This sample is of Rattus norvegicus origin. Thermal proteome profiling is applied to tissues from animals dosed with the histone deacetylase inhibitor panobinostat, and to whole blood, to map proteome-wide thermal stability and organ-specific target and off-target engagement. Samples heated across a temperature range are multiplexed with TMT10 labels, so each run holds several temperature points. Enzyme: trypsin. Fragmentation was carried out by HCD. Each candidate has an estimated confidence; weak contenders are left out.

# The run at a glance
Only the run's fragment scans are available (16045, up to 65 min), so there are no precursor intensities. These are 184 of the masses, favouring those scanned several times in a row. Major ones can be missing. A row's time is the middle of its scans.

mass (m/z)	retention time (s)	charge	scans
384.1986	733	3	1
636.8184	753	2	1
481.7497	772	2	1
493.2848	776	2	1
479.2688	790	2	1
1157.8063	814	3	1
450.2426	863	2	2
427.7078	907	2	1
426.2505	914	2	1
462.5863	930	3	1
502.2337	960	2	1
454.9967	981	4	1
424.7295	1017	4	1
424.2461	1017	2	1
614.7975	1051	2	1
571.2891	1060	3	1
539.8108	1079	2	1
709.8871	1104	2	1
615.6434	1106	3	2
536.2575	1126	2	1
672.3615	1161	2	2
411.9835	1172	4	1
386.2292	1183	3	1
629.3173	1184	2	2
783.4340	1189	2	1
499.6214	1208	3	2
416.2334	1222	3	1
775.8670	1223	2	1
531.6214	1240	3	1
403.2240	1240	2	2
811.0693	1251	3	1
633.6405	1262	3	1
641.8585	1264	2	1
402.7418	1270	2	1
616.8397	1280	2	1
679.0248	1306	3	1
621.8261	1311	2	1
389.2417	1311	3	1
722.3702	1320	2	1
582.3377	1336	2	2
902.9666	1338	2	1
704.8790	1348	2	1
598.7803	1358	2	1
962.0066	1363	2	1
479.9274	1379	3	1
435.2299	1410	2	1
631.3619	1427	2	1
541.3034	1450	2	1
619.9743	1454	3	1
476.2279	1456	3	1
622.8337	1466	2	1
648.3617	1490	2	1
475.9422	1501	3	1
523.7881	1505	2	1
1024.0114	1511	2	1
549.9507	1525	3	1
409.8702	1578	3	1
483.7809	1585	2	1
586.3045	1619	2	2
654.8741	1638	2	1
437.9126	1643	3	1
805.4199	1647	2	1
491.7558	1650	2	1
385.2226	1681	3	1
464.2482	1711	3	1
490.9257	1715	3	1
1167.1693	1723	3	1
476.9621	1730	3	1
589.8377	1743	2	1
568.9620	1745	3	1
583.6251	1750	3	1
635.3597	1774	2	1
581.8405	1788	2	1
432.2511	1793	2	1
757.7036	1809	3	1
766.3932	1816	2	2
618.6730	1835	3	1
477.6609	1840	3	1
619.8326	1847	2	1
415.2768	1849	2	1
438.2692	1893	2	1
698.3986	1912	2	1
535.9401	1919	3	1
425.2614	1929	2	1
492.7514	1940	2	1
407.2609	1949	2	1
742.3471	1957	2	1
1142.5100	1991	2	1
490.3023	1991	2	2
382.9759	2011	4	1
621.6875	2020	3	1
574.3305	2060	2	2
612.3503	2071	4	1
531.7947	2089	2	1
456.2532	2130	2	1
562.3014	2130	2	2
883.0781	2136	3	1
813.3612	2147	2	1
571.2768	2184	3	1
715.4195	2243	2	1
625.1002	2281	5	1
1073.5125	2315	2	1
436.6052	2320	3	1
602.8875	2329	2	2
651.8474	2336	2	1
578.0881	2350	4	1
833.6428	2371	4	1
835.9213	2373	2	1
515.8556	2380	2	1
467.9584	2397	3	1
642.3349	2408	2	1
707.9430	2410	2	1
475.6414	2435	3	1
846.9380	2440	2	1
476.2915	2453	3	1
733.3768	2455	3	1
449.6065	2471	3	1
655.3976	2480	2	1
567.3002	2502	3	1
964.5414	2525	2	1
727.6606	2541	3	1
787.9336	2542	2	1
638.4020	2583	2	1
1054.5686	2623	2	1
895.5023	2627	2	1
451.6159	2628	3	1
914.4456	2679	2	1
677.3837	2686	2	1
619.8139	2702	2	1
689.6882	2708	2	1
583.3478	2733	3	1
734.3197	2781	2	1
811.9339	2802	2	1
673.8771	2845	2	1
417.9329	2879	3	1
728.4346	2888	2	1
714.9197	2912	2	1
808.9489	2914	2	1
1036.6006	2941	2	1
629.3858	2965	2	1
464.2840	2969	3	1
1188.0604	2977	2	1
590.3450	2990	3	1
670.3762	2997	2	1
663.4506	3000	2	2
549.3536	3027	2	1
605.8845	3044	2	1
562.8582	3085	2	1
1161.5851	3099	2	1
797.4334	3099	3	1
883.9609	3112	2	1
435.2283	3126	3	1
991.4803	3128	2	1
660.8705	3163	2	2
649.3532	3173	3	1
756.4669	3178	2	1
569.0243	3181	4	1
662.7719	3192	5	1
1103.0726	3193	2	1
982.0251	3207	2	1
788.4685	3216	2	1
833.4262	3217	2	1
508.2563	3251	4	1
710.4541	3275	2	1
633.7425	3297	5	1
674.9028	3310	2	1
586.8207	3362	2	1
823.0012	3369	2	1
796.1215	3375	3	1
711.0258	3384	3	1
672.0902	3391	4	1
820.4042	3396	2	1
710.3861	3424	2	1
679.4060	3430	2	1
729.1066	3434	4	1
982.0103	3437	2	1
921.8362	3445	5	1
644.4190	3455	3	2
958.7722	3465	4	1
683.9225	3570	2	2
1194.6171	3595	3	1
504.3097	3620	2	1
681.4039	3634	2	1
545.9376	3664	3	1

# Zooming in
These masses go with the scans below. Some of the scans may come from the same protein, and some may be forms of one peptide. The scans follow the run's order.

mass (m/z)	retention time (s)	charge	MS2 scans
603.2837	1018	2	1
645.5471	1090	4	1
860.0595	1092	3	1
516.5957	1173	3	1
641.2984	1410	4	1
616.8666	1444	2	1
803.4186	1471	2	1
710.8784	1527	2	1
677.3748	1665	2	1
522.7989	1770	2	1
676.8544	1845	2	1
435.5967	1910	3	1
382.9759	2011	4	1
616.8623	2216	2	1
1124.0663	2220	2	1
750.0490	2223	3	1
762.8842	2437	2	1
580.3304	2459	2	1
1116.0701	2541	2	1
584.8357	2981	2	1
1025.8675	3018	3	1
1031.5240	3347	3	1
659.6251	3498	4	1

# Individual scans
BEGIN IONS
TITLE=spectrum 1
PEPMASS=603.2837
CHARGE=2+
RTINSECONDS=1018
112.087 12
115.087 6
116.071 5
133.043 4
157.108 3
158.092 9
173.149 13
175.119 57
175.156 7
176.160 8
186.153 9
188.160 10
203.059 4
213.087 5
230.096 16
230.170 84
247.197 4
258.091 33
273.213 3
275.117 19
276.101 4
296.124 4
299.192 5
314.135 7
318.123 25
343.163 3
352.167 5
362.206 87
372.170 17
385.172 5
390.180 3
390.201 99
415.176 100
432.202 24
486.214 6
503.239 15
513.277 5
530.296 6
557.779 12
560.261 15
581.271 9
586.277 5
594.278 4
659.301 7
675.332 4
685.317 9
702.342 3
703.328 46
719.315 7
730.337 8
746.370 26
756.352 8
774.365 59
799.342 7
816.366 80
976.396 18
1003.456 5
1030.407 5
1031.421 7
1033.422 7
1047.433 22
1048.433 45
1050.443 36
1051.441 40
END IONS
Fragment annotation: 415.176 [y3-NH3]; 390.201 [b1]; 362.206 [a1]; 230.170 [intact tag]; 816.366 [y7]; 774.365 [b5]; 175.119 [y1]; 703.328 [b4]; 258.091 [internal PC(+57.02)]; 746.370 [a5]; 318.123 [y2-NH3]; 432.202 [y3]; 230.096 [internal PC(+57.02)-CO]; 503.239 [y4]; 112.087 [Imm-R-NH3]; 158.092 [y1-NH3]; 685.317 [b4-H2O]; 756.352 [b5-H2O]; 719.315 [y6]; 314.135 [internal PDT]; 799.342 [y7-NH3]; 486.214 [y4-NH3]; 385.172 [internal PDTA]; 213.087 [internal PD]; 586.277 [y5-H2O]; 594.278 [precursor-H2O++]; 675.332 [a4]; 133.043 [Imm-C(cam)]; 296.124 [internal PDT-H2O]; 157.108 [y1-H2O]
Candidate sequences:
1) (+229.16)-C(+57.02)PDTAPC(+57.02)R, medium, 80%
From: Folate receptor 2 (Fetal) (Predicted), isoform CRA_a (Folr2, A6I6W6), if the peptide is right

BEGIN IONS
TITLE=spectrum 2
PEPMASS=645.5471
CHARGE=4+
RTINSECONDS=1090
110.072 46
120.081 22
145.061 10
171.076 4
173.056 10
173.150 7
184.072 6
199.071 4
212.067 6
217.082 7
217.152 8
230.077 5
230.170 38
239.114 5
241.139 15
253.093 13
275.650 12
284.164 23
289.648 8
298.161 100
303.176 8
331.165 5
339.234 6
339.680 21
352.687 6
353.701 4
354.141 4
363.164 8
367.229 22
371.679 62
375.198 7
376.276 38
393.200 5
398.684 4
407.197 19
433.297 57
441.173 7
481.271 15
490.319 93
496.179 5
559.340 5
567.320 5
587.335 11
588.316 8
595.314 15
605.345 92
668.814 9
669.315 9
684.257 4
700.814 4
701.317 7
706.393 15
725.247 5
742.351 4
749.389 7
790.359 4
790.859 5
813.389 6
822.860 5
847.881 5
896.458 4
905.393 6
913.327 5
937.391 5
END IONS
Fragment annotation: 298.161 [b3++]; 490.319 [y3]; 605.345 [y4]; 371.679 [b4++]; 433.297 [y2]; 110.072 [Imm-H]; 230.170 [intact tag]; 376.276 [y1]; 367.229 [b1]; 120.081 [Imm-F]; 407.197 [b5++]; 595.314 [b3]; 706.393 [y5]; 481.271 [b2]; 241.139 [b2++]; 253.093 [internal HD]; 587.335 [y4-H2O]; 173.056 [internal N(+0.98)G]; 145.061 [internal N(+0.98)G-CO]; 363.164 [b4-NH3++]; 303.176 [y4++]; 217.152 [y2++]; 289.648 [b3-NH3++]; 588.316 [y4-NH3]; 749.389 [b5-CH4SO]; 441.173 [internal STHD]; 701.317 [b10++ iso1]; 217.082 [internal DT]; 339.234 [a1]; 813.389 [b5]; 496.179 [internal HDQD]; 239.114 [internal TH]; 230.077 [internal DN]; 567.320 [a3]; 199.071 [internal DT-H2O]; 742.351 [b4]; 354.141 [internal THD]; 398.684 [b5-NH3++]; 353.701 [y5++]; 700.814 [b10++]; 896.458 [b6-CH4SO]
Candidate sequences:
1) (+229.16)-HNNM(+15.99)AFSTHDQDNDTN(+0.98)GGK(+229.16) picked at isotope +1, fairly high, 90%
From: Ficolin-1 (Fcn1, Q9WTS8)

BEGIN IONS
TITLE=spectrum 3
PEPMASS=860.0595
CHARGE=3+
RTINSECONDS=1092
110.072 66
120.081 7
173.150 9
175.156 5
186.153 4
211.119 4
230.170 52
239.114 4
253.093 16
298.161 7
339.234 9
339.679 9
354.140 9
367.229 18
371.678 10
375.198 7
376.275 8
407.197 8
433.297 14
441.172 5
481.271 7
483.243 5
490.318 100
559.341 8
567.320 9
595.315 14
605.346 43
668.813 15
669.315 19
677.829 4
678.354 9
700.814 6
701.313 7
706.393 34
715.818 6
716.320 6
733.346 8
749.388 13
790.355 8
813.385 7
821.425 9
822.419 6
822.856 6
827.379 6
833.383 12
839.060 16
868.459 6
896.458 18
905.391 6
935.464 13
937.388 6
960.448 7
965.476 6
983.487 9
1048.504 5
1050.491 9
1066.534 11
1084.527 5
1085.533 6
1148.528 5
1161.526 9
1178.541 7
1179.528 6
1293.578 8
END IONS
Fragment annotation: 490.318 [y3]; 110.072 [Imm-H]; 230.170 [intact tag]; 605.346 [y4]; 706.393 [y5]; 367.229 [b1]; 896.458 [b6-CH4SO]; 253.093 [internal HD]; 595.315 [b3]; 433.297 [y2]; 749.388 [b5-CH4SO]; 935.464 [y7]; 371.678 [b4++]; 339.234 [a1]; 821.425 [y6]; 983.487 [b7-CH4SO]; 1050.491 [y8]; 567.320 [a3]; 1161.526 [y9-NH3]; 354.140 [internal THD]; 678.354 [b4-CH4SO]; 1293.578 [y10]; 376.275 [y1]; 407.197 [b5++]; 298.161 [b3++]; 813.385 [b5]; 1178.541 [y9]; 960.448 [b6]; 701.313 [b10++ iso1]; 120.081 [Imm-F]; 481.271 [b2]; 700.814 [b10++]; 716.320 [y11++ iso1]; 715.818 [y11++]; 1148.528 [b8]; 441.172 [internal STHD]; 239.114 [internal TH]; 211.119 [internal TH-CO]
Candidate sequences:
1) (+229.16)-HNNM(+15.99)AFSTHDQDNDTN(+0.98)GGK(+229.16), high, 99%
From: Ficolin-1 (Fcn1, Q9WTS8)

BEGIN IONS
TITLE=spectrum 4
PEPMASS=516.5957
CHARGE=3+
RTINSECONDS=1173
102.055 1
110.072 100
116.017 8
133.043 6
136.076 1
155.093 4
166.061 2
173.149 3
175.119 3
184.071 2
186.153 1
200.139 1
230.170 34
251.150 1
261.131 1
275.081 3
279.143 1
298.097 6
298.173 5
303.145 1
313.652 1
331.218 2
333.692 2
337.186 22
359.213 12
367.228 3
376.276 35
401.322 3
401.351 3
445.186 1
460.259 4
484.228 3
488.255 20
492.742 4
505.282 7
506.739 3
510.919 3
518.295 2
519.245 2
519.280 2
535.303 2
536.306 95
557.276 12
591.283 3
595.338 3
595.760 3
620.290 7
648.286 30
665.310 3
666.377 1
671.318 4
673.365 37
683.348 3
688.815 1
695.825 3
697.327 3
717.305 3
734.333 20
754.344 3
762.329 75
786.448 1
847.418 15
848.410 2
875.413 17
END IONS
Fragment annotation: 110.072 [Imm-H]; 536.306 [y2]; 762.329 [b4]; 673.365 [y3]; 376.276 [y1]; 230.170 [intact tag]; 648.286 [b3]; 337.186 [y3++]; 488.255 [b2]; 734.333 [a4]; 875.413 [b5]; 847.418 [a5]; 359.213 [b1]; 620.290 [a3]; 133.043 [Imm-C(cam)]; 298.097 [internal HC(+57.02)]; 460.259 [a2]; 506.739 [b6++]; 510.919 [precursor-NH3+++]; 275.081 [internal C(+57.02)N]; 331.218 [a1]; 518.295 [y2-H2O]; 519.280 [y2-NH3]; 251.150 [internal IH]; 786.448 [y4]; 102.055 [Imm-E]
Candidate sequences:
1) (+229.16)-EEC(+57.02)NIHC(+57.02)K(+229.16), high, 99%
From: Activity-dependent neuroprotector homeobox protein (Adnp, Q9JKL8)

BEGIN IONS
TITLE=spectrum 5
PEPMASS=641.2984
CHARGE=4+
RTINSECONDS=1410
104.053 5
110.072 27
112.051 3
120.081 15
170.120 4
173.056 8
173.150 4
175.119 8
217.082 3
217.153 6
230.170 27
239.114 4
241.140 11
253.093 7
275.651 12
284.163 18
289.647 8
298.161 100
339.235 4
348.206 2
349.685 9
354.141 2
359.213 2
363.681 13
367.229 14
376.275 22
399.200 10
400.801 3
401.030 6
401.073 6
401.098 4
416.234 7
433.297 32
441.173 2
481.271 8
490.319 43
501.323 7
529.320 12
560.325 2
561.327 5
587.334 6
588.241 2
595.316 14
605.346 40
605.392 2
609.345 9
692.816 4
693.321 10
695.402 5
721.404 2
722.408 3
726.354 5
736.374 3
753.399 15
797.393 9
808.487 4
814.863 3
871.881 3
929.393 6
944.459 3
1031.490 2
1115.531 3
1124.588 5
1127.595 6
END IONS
Fragment annotation: 298.161 [b3++]; 490.319 [y3]; 605.346 [y4]; 433.297 [y2]; 230.170 [intact tag]; 110.072 [Imm-H]; 376.275 [y1]; 120.081 [Imm-F]; 595.316 [b3]; 367.229 [b1]; 363.681 [b4++]; 241.140 [b2++]; 399.200 [b5++]; 797.393 [b5]; 173.056 [internal N(+0.98)G]; 289.647 [b3-NH3++]; 481.271 [b2]; 253.093 [internal HD]; 217.153 [y2++]; 587.334 [y4-H2O]; 726.354 [b4]; 104.053 [Imm-M]; 692.816 [b10++]; 339.235 [a1]; 239.114 [internal TH]; 217.082 [internal DT]; 944.459 [b6]; 1031.490 [b7]; 441.173 [internal STHD]; 354.141 [internal THD]
Candidate sequences:
1) (+229.16)-HNNMAFSTHDQDNDTN(+0.98)GGK(+229.16), low, 45%
2) (+229.16)-HNNMAFSTHDQDN(+0.98)DTNGGK(+229.16), very low, 30%
3) (+229.16)-HNNMAFSTHDQ(+0.98)DNDTNGGK(+229.16), very low, 15%
From: Ficolin-1 (Fcn1, Q9WTS8)

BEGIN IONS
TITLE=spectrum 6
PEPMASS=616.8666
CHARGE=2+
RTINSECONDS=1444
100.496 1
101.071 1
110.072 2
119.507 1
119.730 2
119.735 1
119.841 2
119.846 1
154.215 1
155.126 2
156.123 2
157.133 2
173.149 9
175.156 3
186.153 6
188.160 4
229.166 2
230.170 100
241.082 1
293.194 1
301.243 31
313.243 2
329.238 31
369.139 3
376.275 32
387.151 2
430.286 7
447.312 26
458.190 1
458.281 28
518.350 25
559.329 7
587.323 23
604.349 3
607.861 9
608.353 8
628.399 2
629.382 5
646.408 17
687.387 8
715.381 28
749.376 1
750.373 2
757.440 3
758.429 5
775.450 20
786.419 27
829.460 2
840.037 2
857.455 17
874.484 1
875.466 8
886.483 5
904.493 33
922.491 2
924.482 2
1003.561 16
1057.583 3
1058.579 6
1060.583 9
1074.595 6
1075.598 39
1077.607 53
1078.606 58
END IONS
Fragment annotation: 230.170 [intact tag]; 904.493 [y6]; 376.275 [y1]; 301.243 [a1]; 329.238 [b1]; 715.381 [b4]; 458.281 [b2]; 786.419 [b5]; 447.312 [y2]; 518.350 [y3]; 587.323 [b3]; 775.450 [y5]; 646.408 [y4]; 857.455 [b6]; 607.861 [precursor-H2O++]; 608.353 [precursor-NH3++]; 687.387 [a4]; 559.329 [a3]; 430.286 [a2]; 629.382 [y4-NH3]; 886.483 [y6-H2O]; 758.429 [y5-NH3]; 369.139 [internal EEQ-H2O]; 757.440 [y5-H2O]; 829.460 [a6]; 628.399 [y4-H2O]; 387.151 [internal EEQ]; 101.071 [Imm-Q]; 458.190 [internal EEQA]
Candidate sequences:
1) (+229.16)-VEEQAAK(+229.16), high, 99%
From: Complement C5 (C5, P08650)

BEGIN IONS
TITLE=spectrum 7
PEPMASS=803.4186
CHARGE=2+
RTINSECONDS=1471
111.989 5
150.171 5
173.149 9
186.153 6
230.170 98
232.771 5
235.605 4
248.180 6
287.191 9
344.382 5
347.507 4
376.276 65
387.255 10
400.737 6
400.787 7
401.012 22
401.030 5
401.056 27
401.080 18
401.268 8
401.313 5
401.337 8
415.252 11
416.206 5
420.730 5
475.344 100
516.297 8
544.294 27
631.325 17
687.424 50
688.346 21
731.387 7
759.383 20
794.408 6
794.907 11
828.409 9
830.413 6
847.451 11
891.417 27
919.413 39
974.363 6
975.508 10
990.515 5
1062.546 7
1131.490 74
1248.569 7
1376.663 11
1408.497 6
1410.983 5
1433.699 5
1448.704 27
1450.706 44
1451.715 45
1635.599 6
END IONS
Fragment annotation: 475.344 [y2]; 230.170 [intact tag]; 1131.490 [b9]; 376.276 [y1]; 687.424 [y4]; 919.413 [b7]; 891.417 [a7]; 544.294 [b3]; 688.346 [b5]; 759.383 [b6]; 631.325 [b4]; 794.907 [precursor-NH3++]; 415.252 [b2]; 847.451 [y5]; 975.508 [y7]; 387.255 [a2]; 287.191 [b1]; 516.297 [a3]; 1062.546 [y8]; 731.387 [a6]; 794.408 [precursor-H2O++]
Candidate sequences:
1) (+229.16)-GQESGAC(+57.02)PDVK(+229.16), high, 99%
From: Ficolin-1 (Fcn1, Q9WTS8)

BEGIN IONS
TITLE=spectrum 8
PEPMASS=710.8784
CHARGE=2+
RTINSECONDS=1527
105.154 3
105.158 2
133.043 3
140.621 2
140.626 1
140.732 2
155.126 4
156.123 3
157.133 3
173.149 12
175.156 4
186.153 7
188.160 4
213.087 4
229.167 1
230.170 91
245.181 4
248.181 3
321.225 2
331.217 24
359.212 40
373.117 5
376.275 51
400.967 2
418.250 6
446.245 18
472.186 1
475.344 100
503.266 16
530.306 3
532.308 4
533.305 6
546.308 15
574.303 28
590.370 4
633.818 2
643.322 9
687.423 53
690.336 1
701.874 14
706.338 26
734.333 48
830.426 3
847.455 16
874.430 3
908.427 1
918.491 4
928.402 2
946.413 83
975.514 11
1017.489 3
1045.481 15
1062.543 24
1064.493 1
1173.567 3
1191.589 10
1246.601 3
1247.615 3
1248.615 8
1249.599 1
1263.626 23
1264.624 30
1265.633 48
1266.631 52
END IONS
Relative to scan 7, the neutral mass is about 185.08 Da lighter. The peaks in common include that scan's y1, y2, y4, y5, y7 and y8. Moved by the same mass: scan 7's b3 to 359.212 (b1 here), b4 to 446.245 (b2 here), b5 to 503.266 (b3 here), b6 to 574.303 (b4 here), b7 to 734.333 (b5 here).
Fragment annotation: 475.344 [y2]; 230.170 [intact tag]; 946.413 [b7]; 687.423 [y4]; 376.275 [y1]; 734.333 [b5]; 359.212 [b1]; 574.303 [b4]; 706.338 [a5]; 331.217 [a1]; 1062.543 [y8]; 446.245 [b2]; 503.266 [b3]; 847.455 [y5]; 546.308 [a4]; 1045.481 [b8]; 701.874 [precursor-H2O++]; 975.514 [y7]; 418.250 [a2]; 373.117 [internal C(+57.02)PD]; 590.370 [y3]; 918.491 [y6]; 213.087 [internal PD]; 1017.489 [a8]; 133.043 [Imm-C(cam)]; 830.426 [y5-NH3]; 928.402 [b7-H2O]; 472.186 [internal C(+57.02)PDV]
Candidate sequences:
1) (+229.16)-ESGAC(+57.02)PDVK(+229.16), high, 99%
From: Ficolin-1 (Fcn1, Q9WTS8)

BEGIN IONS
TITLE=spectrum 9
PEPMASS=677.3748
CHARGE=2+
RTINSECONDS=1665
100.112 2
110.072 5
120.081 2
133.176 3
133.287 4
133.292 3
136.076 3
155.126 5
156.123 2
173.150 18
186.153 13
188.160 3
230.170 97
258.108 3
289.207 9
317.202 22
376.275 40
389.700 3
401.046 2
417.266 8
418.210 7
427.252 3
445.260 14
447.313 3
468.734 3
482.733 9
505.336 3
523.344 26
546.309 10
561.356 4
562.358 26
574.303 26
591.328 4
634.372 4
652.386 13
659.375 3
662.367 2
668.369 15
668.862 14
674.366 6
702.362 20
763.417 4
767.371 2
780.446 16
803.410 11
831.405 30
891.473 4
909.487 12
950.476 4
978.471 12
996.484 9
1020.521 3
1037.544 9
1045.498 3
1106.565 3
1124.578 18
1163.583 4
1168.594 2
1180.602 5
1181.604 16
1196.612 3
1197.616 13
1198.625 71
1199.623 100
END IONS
Fragment annotation: 230.170 [intact tag]; 376.275 [y1]; 831.405 [b5]; 574.303 [b3]; 523.344 [y2]; 317.202 [b1]; 702.362 [b4]; 780.446 [y4]; 668.369 [precursor-H2O++]; 445.260 [b2]; 668.862 [precursor-NH3++]; 652.386 [y3]; 978.471 [b6]; 909.487 [y5]; 803.410 [a5]; 546.309 [a3]; 289.207 [a1]; 1037.544 [y6]; 417.266 [a2]; 674.366 [a4]; 891.473 [y5-H2O]; 950.476 [a6]; 763.417 [y4-NH3]; 634.372 [y3-H2O]; 1020.521 [y6-NH3]; 505.336 [y2-H2O]; 427.252 [b2-H2O]; 120.081 [Imm-F]
Candidate sequences:
1) (+229.16)-SQEQEFK(+229.16), high, 99%
From: Coiled-coil domain-containing protein 93 (Ccdc93, Q5BJT7)

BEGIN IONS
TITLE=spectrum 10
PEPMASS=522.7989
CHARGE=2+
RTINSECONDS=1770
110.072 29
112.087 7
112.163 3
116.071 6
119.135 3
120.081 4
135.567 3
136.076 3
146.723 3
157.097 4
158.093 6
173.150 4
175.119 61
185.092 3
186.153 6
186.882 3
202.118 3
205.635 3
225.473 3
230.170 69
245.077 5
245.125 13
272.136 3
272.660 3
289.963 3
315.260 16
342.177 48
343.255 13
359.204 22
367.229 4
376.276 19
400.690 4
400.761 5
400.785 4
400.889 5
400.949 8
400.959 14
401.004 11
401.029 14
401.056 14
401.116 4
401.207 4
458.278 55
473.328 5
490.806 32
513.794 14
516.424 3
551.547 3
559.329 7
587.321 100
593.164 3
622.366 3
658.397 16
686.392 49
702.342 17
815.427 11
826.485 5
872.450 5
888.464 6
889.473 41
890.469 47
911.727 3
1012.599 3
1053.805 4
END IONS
Fragment annotation: 587.321 [b3]; 230.170 [intact tag]; 175.119 [y1]; 458.278 [b2]; 686.392 [b4]; 342.177 [y3-NH3]; 359.204 [y3]; 702.342 [y6]; 315.260 [a1]; 658.397 [a4]; 513.794 [precursor-H2O++]; 245.125 [y2-NH3]; 343.255 [b1]; 112.087 [Imm-R-NH3]; 559.329 [a3]; 158.093 [y1-NH3]; 245.077 [internal DE]; 157.097 [internal PS-CO]; 185.092 [internal PS]
Candidate sequences:
1) (+229.16)-IDEVPSR, medium, 80%
From: Coiled-coil domain-containing protein 93 (Ccdc93, Q5BJT7), if the peptide is right

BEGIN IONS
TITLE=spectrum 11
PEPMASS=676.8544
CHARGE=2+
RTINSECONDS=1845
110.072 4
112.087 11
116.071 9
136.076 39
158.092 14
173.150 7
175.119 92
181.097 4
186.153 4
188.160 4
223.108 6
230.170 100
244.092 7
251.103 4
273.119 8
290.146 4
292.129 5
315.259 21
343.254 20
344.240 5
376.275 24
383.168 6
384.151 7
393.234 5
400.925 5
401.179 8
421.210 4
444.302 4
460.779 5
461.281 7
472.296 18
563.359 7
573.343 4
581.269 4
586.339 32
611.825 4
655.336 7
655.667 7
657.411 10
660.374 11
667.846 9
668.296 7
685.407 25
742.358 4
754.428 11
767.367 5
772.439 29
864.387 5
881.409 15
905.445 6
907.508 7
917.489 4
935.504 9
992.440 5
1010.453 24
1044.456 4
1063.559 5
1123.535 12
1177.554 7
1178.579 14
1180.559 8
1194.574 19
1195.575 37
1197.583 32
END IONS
Fragment annotation: 230.170 [intact tag]; 175.119 [y1]; 136.076 [Imm-Y]; 586.339 [b3]; 772.439 [b5]; 685.407 [b4]; 1010.453 [y8]; 315.259 [a1]; 343.254 [b1]; 472.296 [b2]; 881.409 [y7]; 1178.579 [b8]; 158.092 [y1-NH3]; 754.428 [b5-H2O]; 112.087 [Imm-R-NH3]; 657.411 [a4]; 667.846 [precursor-H2O++]; 935.504 [b6]; 401.179 [y3-NH3]; 273.119 [y2-NH3]; 907.508 [a6]; 668.296 [y5]; 244.092 [internal EN]; 223.108 [internal SY-CO]; 767.367 [y6]; 292.129 [internal YQ]; 864.387 [y7-NH3]; 1063.559 [b7]; 992.440 [y8-H2O]; 444.302 [a2]; 581.269 [y4]; 917.489 [b6-H2O]; 290.146 [y2]; 251.103 [internal SY]
Candidate sequences:
1) (+229.16)-IENVSYQDR, high, 99%
From: Neural cell adhesion molecule L1-like protein (Chl1, M0RC17)

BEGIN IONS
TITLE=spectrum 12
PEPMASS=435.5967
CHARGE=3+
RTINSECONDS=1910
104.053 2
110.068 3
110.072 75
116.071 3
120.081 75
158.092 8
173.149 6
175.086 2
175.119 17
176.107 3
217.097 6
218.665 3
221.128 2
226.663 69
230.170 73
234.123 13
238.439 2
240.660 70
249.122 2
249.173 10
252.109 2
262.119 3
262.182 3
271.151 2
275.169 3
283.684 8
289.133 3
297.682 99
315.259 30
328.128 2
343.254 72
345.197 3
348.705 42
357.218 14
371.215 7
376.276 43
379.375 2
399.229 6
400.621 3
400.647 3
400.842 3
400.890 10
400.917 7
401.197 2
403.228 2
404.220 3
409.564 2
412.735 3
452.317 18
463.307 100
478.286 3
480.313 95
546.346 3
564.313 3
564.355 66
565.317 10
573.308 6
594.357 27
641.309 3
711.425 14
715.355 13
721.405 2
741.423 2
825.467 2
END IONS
Fragment annotation: 463.307 [y2]; 297.682 [b3++]; 480.313 [b2]; 120.081 [Imm-F]; 110.072 [Imm-H]; 230.170 [intact tag]; 343.254 [b1]; 240.660 [b2++]; 564.355 [y3]; 376.276 [y1]; 315.259 [a1]; 594.357 [b3]; 452.317 [a2]; 711.425 [y4]; 234.123 [internal NF-CO]; 371.215 [b4++]; 546.346 [y3-H2O]; 412.735 [b5-H2O++]; 262.119 [internal NF]; 825.467 [y5]; 249.122 [internal FT]; 252.109 [internal HN]; 741.423 [b4]; 221.128 [internal FT-CO]
Candidate sequences:
1) (+229.16)-IHNFTSK(+229.16), high, 99%
From: Activity-dependent neuroprotector homeobox protein (Adnp, Q9JKL8)

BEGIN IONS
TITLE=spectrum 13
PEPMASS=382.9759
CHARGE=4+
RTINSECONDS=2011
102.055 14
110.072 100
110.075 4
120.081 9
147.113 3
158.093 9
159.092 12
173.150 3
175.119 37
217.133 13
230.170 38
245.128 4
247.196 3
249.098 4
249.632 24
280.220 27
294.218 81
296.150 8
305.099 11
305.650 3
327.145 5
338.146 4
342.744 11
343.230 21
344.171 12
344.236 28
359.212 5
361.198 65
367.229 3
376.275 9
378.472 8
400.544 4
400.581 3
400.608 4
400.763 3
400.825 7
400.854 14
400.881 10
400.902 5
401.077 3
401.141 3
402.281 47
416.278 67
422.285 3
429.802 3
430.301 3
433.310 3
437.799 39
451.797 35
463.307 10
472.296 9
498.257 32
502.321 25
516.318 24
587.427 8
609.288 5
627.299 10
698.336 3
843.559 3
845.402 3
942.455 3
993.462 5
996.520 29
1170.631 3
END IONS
Fragment annotation: 110.072 [Imm-H]; 294.218 [b1++]; 416.278 [b3++]; 361.198 [y2]; 230.170 [intact tag]; 175.119 [y1]; 451.797 [b4++]; 498.257 [y3]; 249.632 [y3++]; 516.318 [b5++]; 102.055 [Imm-E]; 217.133 [internal PF-CO]; 159.092 [Imm-W]; 344.171 [y2-NH3]; 342.744 [b2++]; 627.299 [y4]; 120.081 [Imm-F]; 158.093 [y1-NH3]; 587.427 [b1]; 378.472 [precursor-H2O++++]; 609.288 [y4-H2O]; 245.128 [internal PF]; 338.146 [internal AEH]; 698.336 [y5]; 845.402 [y6]; 942.455 [y7]
Candidate sequences:
1) (+229.16)-K(+229.16)PFAEHWR, high, 99%
From: Succinate dehydrogenase [ubiquinone] flavoprotein subunit, mitochondrial (Sdha, Q920L2)

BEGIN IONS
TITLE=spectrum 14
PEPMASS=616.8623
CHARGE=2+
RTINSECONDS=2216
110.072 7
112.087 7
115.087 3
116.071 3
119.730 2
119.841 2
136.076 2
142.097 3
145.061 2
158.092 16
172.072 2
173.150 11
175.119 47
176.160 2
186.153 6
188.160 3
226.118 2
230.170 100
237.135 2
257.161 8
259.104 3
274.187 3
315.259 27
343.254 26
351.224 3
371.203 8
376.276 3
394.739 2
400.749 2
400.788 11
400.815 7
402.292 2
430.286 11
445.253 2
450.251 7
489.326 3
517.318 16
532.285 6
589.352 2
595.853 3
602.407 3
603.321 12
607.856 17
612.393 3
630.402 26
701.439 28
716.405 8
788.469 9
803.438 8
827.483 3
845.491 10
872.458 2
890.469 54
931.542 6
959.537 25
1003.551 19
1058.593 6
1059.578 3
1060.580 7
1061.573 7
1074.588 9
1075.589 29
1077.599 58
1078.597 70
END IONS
Fragment annotation: 230.170 [intact tag]; 890.469 [y9]; 175.119 [y1]; 701.439 [b5]; 315.259 [a1]; 343.254 [b1]; 630.402 [b4]; 959.537 [b8]; 607.856 [precursor-H2O++]; 517.318 [b3]; 158.092 [y1-NH3]; 603.321 [y6]; 430.286 [b2]; 845.491 [b7]; 788.469 [b6]; 716.405 [y7]; 803.438 [y8]; 371.203 [y3-NH3]; 257.161 [y2-NH3]; 112.087 [Imm-R-NH3]; 931.542 [a8]; 532.285 [y5]; 827.483 [b7-H2O]; 274.187 [y2]; 602.407 [a4]; 259.104 [internal SGN]; 489.326 [a3]; 612.393 [b4-H2O]; 172.072 [internal GN]; 445.253 [y4]; 872.458 [y9-H2O]; 145.061 [internal SG]; 402.292 [a2]
Candidate sequences:
1) (+229.16)-ISSLASGNVR, high, 99%
From: Activity-dependent neuroprotector homeobox protein (Adnp, Q9JKL8)

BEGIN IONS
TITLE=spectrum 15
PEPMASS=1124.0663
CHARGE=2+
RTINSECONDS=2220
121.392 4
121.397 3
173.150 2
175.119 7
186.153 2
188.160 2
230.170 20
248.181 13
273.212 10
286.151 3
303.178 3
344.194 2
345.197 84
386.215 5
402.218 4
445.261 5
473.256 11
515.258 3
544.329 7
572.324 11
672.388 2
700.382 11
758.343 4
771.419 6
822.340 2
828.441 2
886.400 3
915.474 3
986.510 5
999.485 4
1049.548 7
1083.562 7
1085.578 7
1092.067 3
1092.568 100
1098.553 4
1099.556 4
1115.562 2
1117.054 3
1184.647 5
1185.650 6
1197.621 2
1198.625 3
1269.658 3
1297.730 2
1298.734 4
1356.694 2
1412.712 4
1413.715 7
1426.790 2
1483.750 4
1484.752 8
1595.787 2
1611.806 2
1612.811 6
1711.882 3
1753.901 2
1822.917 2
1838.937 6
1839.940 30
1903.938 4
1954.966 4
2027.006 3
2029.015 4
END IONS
Fragment annotation: 345.197 [b1]; 230.170 [intact tag]; 473.256 [b3]; 700.382 [b5]; 572.324 [b4]; 1085.578 [b10]; 544.329 [a4]; 1413.715 [y14-CH4SO iso1]; 175.119 [y1]; 1185.650 [b11 iso1]; 771.419 [b6]; 1838.937 [y19-CH4SO]; 986.510 [b9]; 445.261 [a3]; 386.215 [y3-CH4SO]; 1184.647 [b11]; 999.485 [y9-CH4SO]; 758.343 [y7-CH4SO]; 1099.556 [y10-CH4SO iso1]; 1412.712 [y14-CH4SO]; 1098.553 [y10-CH4SO]; 402.218 [b2]; 1483.750 [y15-CH4SO]; 1298.734 [b12 iso1]; 915.474 [b8]; 1092.067 [precursor-CH4SO++]; 515.258 [y4-CH4SO]; 303.178 [y2]; 286.151 [y2-NH3]; 886.400 [y8-CH4SO]; 1198.625 [y11-CH4SO iso1]; 828.441 [b7]; 672.388 [a5]; 1297.730 [b12]; 1611.806 [y16-CH4SO]; 1197.621 [y11-CH4SO]; 822.340 [y7]
Candidate sequences:
1) (+229.16)-N(+0.98)GAVQAGSAVVLQGGEEM(+15.99)QR, high, 99%
From: Xaa-Pro dipeptidase (Pepd, Q5I0D7)

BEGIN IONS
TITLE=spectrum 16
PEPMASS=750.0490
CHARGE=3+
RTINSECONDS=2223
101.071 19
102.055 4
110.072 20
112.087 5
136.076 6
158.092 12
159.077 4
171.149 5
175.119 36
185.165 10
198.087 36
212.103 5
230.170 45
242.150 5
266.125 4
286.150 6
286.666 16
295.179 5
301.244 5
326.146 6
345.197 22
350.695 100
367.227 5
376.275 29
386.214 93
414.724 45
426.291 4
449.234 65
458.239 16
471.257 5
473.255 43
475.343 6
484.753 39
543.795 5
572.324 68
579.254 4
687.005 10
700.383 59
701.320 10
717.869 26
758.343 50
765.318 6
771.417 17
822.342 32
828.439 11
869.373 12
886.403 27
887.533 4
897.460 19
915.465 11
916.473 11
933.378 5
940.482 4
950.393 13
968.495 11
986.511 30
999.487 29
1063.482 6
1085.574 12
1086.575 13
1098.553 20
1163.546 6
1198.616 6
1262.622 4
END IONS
Fragment annotation: 386.214 [y3-CH4SO]; 572.324 [b4]; 700.383 [b5]; 758.343 [y7-CH4SO]; 230.170 [intact tag]; 473.255 [b3]; 175.119 [y1]; 822.342 [y7]; 986.511 [b9]; 999.487 [y9-CH4SO]; 886.403 [y8-CH4SO]; 345.197 [b1]; 1098.553 [y10-CH4SO]; 897.460 [b8-H2O]; 101.071 [Imm-Q]; 771.417 [b6]; 1086.575 [b10 iso1]; 950.393 [y8]; 1085.574 [b10]; 158.092 [y1-NH3]; 916.473 [b8 iso1]; 968.495 [b9-H2O]; 828.439 [b7]; 915.465 [b8]; 701.320 [y6-CH4SO]; 1063.482 [y9]; 765.318 [y6]; 286.150 [y2-NH3]; 112.087 [Imm-R-NH3]; 933.378 [y8-NH3]; 102.055 [Imm-E]; 579.254 [y4]
Candidate sequences:
1) (+229.16)-N(+0.98)GAVQAGSAVVLQGGEEM(+15.99)QR picked at isotope +1, medium, 65%
From: Xaa-Pro dipeptidase (Pepd, Q5I0D7), if the peptide is right

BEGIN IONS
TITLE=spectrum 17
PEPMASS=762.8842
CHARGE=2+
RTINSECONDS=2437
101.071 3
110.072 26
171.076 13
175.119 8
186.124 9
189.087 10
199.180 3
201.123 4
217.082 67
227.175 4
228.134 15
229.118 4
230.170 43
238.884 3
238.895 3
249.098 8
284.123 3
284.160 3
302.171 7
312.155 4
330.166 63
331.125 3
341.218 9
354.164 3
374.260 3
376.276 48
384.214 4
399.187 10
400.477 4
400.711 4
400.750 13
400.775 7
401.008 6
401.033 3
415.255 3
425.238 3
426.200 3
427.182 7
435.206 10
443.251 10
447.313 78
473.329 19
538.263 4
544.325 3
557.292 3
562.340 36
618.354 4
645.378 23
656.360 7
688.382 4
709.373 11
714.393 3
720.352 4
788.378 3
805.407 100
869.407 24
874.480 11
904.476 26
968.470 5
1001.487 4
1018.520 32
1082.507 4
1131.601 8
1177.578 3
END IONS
Fragment annotation: 805.407 [y5-CH4SO]; 447.313 [y2]; 217.082 [b2]; 330.166 [b3]; 376.276 [y1]; 230.170 [intact tag]; 562.340 [y3]; 1018.520 [y7-CH4SO]; 904.476 [y6-CH4SO]; 869.407 [y5]; 645.378 [y4-CH4SO]; 228.134 [internal LN]; 709.373 [y4]; 443.251 [b4]; 435.206 [y5++]; 189.087 [a2]; 341.218 [internal LLN]; 1131.601 [y8-CH4SO]; 656.360 [b6]; 302.171 [a3]; 968.470 [y6]; 229.118 [internal DL]; 1082.507 [y7]; 312.155 [b3-H2O]; 227.175 [internal LL]; 201.123 [internal DL-CO]; 426.200 [y5-H2O++]; 425.238 [b4-H2O]; 544.325 [y3-H2O]; 415.255 [a4]; 557.292 [b5]; 199.180 [internal LL-CO]
Candidate sequences:
1) TDLLNVC(+57.02)M(+15.99)DAK(+229.16), high, 99%
From: Folate receptor 2 (Fetal) (Predicted), isoform CRA_a (Folr2, A6I6W6)

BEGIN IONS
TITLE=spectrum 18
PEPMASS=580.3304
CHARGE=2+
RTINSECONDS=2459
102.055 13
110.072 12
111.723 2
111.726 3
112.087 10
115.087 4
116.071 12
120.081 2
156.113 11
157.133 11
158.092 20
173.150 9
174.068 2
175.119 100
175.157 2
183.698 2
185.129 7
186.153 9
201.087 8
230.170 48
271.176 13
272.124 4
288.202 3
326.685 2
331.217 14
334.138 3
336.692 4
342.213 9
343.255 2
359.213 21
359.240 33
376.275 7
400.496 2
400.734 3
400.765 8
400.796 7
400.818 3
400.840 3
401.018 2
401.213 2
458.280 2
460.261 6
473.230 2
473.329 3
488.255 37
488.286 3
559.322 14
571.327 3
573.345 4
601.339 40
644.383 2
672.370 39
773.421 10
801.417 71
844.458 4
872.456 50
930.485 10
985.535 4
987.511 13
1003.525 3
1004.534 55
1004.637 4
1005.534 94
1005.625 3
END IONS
Fragment annotation: 175.119 [y1]; 801.417 [b5]; 872.456 [b6]; 230.170 [intact tag]; 601.339 [b3]; 672.370 [b4]; 488.255 [b2]; 359.240 [y3]; 359.213 [b1]; 158.092 [y1-NH3]; 331.217 [a1]; 559.322 [y5]; 271.176 [y2-NH3]; 102.055 [Imm-E]; 157.133 [internal LA-CO]; 112.087 [Imm-R-NH3]; 773.421 [a5]; 342.213 [y3-NH3]; 201.087 [internal AE]; 185.129 [internal LA]; 460.261 [a2]; 272.124 [internal AEA]; 573.345 [a3]; 985.535 [b7]; 844.458 [a6]; 571.327 [precursor-H2O++]; 288.202 [y2]; 488.286 [y4]; 644.383 [a4]
Candidate sequences:
1) (+229.16)-EELAEALR, high, 99%
From: DNA replication licensing factor MCM4 (Mcm4, A6JSR9)

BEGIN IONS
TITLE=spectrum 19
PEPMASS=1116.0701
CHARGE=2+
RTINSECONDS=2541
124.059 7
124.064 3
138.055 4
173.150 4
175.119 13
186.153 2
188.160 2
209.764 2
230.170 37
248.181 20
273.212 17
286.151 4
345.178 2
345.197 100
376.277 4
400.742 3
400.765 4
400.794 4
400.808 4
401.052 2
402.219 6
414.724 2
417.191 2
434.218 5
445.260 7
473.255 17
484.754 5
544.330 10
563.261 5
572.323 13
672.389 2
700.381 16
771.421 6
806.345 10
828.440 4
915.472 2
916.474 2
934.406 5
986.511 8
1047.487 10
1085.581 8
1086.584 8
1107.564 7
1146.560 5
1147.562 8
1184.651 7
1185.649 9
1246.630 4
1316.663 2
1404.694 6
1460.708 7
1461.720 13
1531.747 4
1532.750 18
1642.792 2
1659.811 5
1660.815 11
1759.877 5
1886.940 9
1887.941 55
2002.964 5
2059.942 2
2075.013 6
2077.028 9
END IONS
Relative to scan 15, this peptide measures about 15.99 Da lighter. The peaks in common include scan 15's b5, b6, b7, b8, b9, b10, b11 and y1. Moved by the same mass: scan 15's y7 to 806.345.
Fragment annotation: 345.197 [b1]; 230.170 [intact tag]; 473.255 [b3]; 700.381 [b5]; 175.119 [y1]; 572.323 [b4]; 1461.720 [y14 iso1]; 544.330 [a4]; 806.345 [y7]; 1047.487 [y9]; 1185.649 [b11 iso1]; 1886.940 [y19]; 1086.584 [b10 iso1]; 1085.581 [b10]; 986.511 [b9]; 1460.708 [y14]; 1107.564 [precursor-NH3++]; 1184.651 [b11]; 445.260 [a3]; 771.421 [b6]; 402.219 [b2]; 434.218 [y3]; 563.261 [y4]; 934.406 [y8]; 1659.811 [y16]; 1146.560 [y10]; 286.151 [y2-NH3]; 1531.747 [y15]; 828.440 [b7]; 916.474 [b8 iso1]; 1316.663 [y12]; 1642.792 [y16-NH3]; 915.472 [b8]; 417.191 [y3-NH3]; 672.389 [a5]
Candidate sequences:
1) (+229.16)-N(+0.98)GAVQAGSAVVLQGGEEMQR, high, 99%
From: Xaa-Pro dipeptidase (Pepd, Q5I0D7)

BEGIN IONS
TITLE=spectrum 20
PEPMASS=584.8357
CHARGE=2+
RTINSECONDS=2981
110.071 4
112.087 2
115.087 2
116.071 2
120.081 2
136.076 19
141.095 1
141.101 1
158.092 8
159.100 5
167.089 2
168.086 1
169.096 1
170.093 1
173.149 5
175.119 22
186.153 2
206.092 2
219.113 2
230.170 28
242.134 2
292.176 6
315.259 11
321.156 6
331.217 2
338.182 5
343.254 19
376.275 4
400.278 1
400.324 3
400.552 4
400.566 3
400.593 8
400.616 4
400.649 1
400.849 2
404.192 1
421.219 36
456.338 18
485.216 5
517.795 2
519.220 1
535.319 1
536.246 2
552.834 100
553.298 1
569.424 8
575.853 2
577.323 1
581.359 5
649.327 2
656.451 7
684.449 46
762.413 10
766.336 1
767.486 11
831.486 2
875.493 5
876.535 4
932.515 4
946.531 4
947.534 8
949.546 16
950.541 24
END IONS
Fragment annotation: 552.834 [precursor-CH4SO++]; 684.449 [b4]; 421.219 [y3-CH4SO]; 230.170 [intact tag]; 175.119 [y1]; 343.254 [b1]; 136.076 [Imm-Y]; 456.338 [b2]; 315.259 [a1]; 767.486 [b5-CH4SO]; 762.413 [y6-CH4SO]; 569.424 [b3]; 158.092 [y1-NH3]; 656.451 [a4]; 321.156 [y2-NH3]; 485.216 [y3]; 338.182 [y2]; 649.327 [y5-CH4SO]; 112.087 [Imm-R-NH3]; 536.246 [y4-CH4SO]; 831.486 [b5]
Candidate sequences:
1) (+229.16)-LLLDM(+15.99)YR, fairly high, 90%
2) (+229.16)-IILDM(+15.99)YR, very low, 10%
From: E3 ubiquitin protein ligase (Rnf20, D3ZYQ9)

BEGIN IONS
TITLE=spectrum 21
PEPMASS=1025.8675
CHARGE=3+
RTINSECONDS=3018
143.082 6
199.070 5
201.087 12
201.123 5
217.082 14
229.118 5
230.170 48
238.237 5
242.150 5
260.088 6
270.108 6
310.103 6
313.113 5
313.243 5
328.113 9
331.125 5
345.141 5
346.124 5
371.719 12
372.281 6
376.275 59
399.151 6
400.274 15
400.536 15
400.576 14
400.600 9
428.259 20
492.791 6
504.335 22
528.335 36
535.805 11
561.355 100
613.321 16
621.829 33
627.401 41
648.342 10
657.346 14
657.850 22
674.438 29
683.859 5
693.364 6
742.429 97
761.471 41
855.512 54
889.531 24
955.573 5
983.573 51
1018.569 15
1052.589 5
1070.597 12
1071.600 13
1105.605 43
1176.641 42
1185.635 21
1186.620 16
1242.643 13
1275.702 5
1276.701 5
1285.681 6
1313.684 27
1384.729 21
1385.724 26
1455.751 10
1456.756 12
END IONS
Fragment annotation: 561.355 [y3]; 742.429 [b5]; 376.275 [y1]; 855.512 [b6]; 983.573 [b7]; 230.170 [intact tag]; 1105.605 [y8]; 1176.641 [y9]; 627.401 [b4]; 761.471 [y5]; 528.335 [b3]; 674.438 [y4]; 1313.684 [b11]; 1385.724 [b12 iso1]; 889.531 [y6]; 504.335 [y2]; 1384.729 [b12]; 1185.635 [b9]; 1018.569 [y7]; 400.274 [b2]; 217.082 [internal DT]; 1242.643 [b10]; 1071.600 [b8 iso1]; 1070.597 [b8]; 201.087 [internal AE]; 1456.756 [b13 iso1]; 1455.751 [b13]; 328.113 [internal EDT-H2O]; 143.082 [internal AA]; 260.088 [internal SDG]; 372.281 [a2]; 1276.701 [y10 iso1]; 331.125 [internal QSD]; 1275.702 [y10]; 229.118 [internal DL]; 242.150 [internal LQ]; 346.124 [internal EDT]; 345.141 [internal SEQ]; 1052.589 [b8-H2O]; 199.070 [internal DT-H2O]; 201.123 [internal TV]; 313.113 [internal QSD-H2O]; 955.573 [a7]
Candidate sequences:
1) (+229.16)-GLQVDLQSDGAAAEDTVASEQSLGQK(+229.16), high, 99%
From: DNA replication licensing factor MCM4 (Mcm4, A6JSR9)

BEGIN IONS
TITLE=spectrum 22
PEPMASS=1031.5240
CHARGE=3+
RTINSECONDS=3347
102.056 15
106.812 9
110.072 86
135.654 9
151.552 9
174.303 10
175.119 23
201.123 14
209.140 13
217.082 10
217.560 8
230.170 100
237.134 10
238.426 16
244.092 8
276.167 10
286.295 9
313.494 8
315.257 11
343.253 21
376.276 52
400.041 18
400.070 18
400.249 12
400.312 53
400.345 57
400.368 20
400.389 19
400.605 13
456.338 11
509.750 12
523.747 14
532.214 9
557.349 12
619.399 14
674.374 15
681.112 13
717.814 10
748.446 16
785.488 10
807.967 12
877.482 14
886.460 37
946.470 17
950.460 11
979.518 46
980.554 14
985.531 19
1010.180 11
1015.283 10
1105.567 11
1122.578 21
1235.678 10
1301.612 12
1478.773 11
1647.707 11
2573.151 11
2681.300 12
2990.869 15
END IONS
Fragment annotation: 230.170 [intact tag]; 110.072 [Imm-H]; 886.460 [y8-CH4SO]; 175.119 [y1]; 343.253 [b1]; 985.531 [y9-CH4SO]; 748.446 [b4]; 102.056 [Imm-E]; 619.399 [b3]; 877.482 [b5]; 315.257 [a1]; 456.338 [b2]; 950.460 [y8]; 1235.678 [y11-CH4SO]; 276.167 [y2]
Candidate sequences:
1) (+229.16)-ILYEENDESEVEIIHVTSPM(+15.99)LETR picked at isotope +1, medium, 75%
2) (+229.16)-ILYEENDESEVEIIHVTSP(+15.99)MLETR picked at isotope +1, very low, 5%
From: dipeptidyl-peptidase IV (Dpp8, A6J5D8), if the peptide is right

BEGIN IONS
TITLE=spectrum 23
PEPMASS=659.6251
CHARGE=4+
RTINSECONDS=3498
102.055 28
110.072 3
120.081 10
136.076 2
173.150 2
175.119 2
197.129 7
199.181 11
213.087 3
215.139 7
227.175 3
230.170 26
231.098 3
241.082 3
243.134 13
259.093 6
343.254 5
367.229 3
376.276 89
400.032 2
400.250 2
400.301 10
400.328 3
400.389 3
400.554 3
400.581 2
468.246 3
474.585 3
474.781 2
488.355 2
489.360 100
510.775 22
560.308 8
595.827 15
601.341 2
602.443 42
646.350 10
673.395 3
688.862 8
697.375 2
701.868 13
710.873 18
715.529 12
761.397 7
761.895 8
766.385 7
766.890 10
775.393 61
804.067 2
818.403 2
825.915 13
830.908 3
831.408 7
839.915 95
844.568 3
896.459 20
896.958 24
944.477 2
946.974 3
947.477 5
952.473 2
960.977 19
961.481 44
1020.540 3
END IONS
Fragment annotation: 489.360 [y2]; 839.915 [b13++]; 376.276 [y1]; 775.393 [b12++]; 602.443 [y3]; 102.055 [Imm-E]; 230.170 [intact tag]; 896.958 [b14++ iso1]; 510.775 [b7++]; 896.459 [b14++]; 960.977 [b15++]; 710.873 [b11++]; 595.827 [b9++]; 701.868 [b11-H2O++]; 243.134 [internal EL]; 715.529 [y4]; 199.181 [internal LL-CO]; 766.890 [b12-H2O++ iso1]; 560.308 [b8++]; 766.385 [b12-H2O++]; 831.408 [b13-NH3++]; 197.129 [internal PV]; 215.139 [internal EL-CO]; 259.093 [internal EE]; 844.568 [y5]; 241.082 [internal EE-H2O]; 227.175 [internal LL]; 110.072 [Imm-H]; 213.087 [internal ET-H2O]; 830.908 [b13-H2O++]; 367.229 [b1]; 1020.540 [b7]; 231.098 [internal ET]; 952.473 [b15-NH3++]
Candidate sequences:
1) (+229.16)-HGERPVDVAETEELELLLK(+229.16), high, 98%
From: Ankyrin repeat domain 12 (Ankrd12, D3ZCH1)

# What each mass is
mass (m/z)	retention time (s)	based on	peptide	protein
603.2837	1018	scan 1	(+229.16)-C(+57.02)PDTAPC(+57.02)R (uncertain)	Folr2, if the peptide is right
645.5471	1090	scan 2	(+229.16)-HNNM(+15.99)AFSTHDQDNDTN(+0.98)GGK(+229.16) picked at isotope +1	Fcn1
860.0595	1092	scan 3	(+229.16)-HNNM(+15.99)AFSTHDQDNDTN(+0.98)GGK(+229.16)	Fcn1
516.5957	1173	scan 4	(+229.16)-EEC(+57.02)NIHC(+57.02)K(+229.16)	Adnp
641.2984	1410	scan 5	(+229.16)-HNNMAFSTHDQDNDTN(+0.98)GGK(+229.16) (uncertain)	Fcn1
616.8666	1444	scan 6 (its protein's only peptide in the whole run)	(+229.16)-VEEQAAK(+229.16)	C5 (rests on one peptide)
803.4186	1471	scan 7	(+229.16)-GQESGAC(+57.02)PDVK(+229.16)	Fcn1
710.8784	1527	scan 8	(+229.16)-ESGAC(+57.02)PDVK(+229.16)	Fcn1
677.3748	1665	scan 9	(+229.16)-SQEQEFK(+229.16)	Ccdc93
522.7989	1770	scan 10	(+229.16)-IDEVPSR (uncertain)	Ccdc93, if the peptide is right
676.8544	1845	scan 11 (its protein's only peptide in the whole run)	(+229.16)-IENVSYQDR	Chl1 (rests on one peptide)
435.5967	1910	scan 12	(+229.16)-IHNFTSK(+229.16)	Adnp
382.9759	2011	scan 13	(+229.16)-K(+229.16)PFAEHWR	Sdha
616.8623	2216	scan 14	(+229.16)-ISSLASGNVR	Adnp
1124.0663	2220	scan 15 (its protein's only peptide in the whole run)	(+229.16)-N(+0.98)GAVQAGSAVVLQGGEEM(+15.99)QR	Pepd (rests on one peptide)
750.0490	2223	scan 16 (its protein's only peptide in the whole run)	(+229.16)-N(+0.98)GAVQAGSAVVLQGGEEM(+15.99)QR picked at isotope +1 (uncertain)	Pepd, if the peptide is right (rests on one peptide)
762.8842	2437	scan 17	TDLLNVC(+57.02)M(+15.99)DAK(+229.16)	Folr2
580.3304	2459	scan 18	(+229.16)-EELAEALR	Mcm4
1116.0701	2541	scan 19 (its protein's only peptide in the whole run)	(+229.16)-N(+0.98)GAVQAGSAVVLQGGEEMQR	Pepd (rests on one peptide)
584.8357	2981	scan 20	(+229.16)-LLLDM(+15.99)YR	Rnf20
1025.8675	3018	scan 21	(+229.16)-GLQVDLQSDGAAAEDTVASEQSLGQK(+229.16)	Mcm4
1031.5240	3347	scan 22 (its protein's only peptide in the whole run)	(+229.16)-ILYEENDESEVEIIHVTSPM(+15.99)LETR picked at isotope +1 (uncertain)	Dpp8, if the peptide is right (rests on one peptide)
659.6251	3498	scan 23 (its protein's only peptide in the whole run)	(+229.16)-HGERPVDVAETEELELLLK(+229.16)	Ankrd12 (rests on one peptide)

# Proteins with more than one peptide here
- Scans 2, 3, 5, 7 and 8: 3 peptides of Ficolin-1 (Fcn1, Q9WTS8). These scans cover residues 22-32 and 259-277 of its 335 residues.
- Scans 4, 12 and 14: 3 peptides of Activity-dependent neuroprotector homeobox protein (Adnp, Q9JKL8). These scans cover residues 217-224, 287-296 and 484-490 of its 1103 residues.
- Scans 18 and 21: 2 peptides of DNA replication licensing factor MCM4 (Mcm4, A6JSR9). These scans cover residues 123-148 and 798-805 of its 862 residues.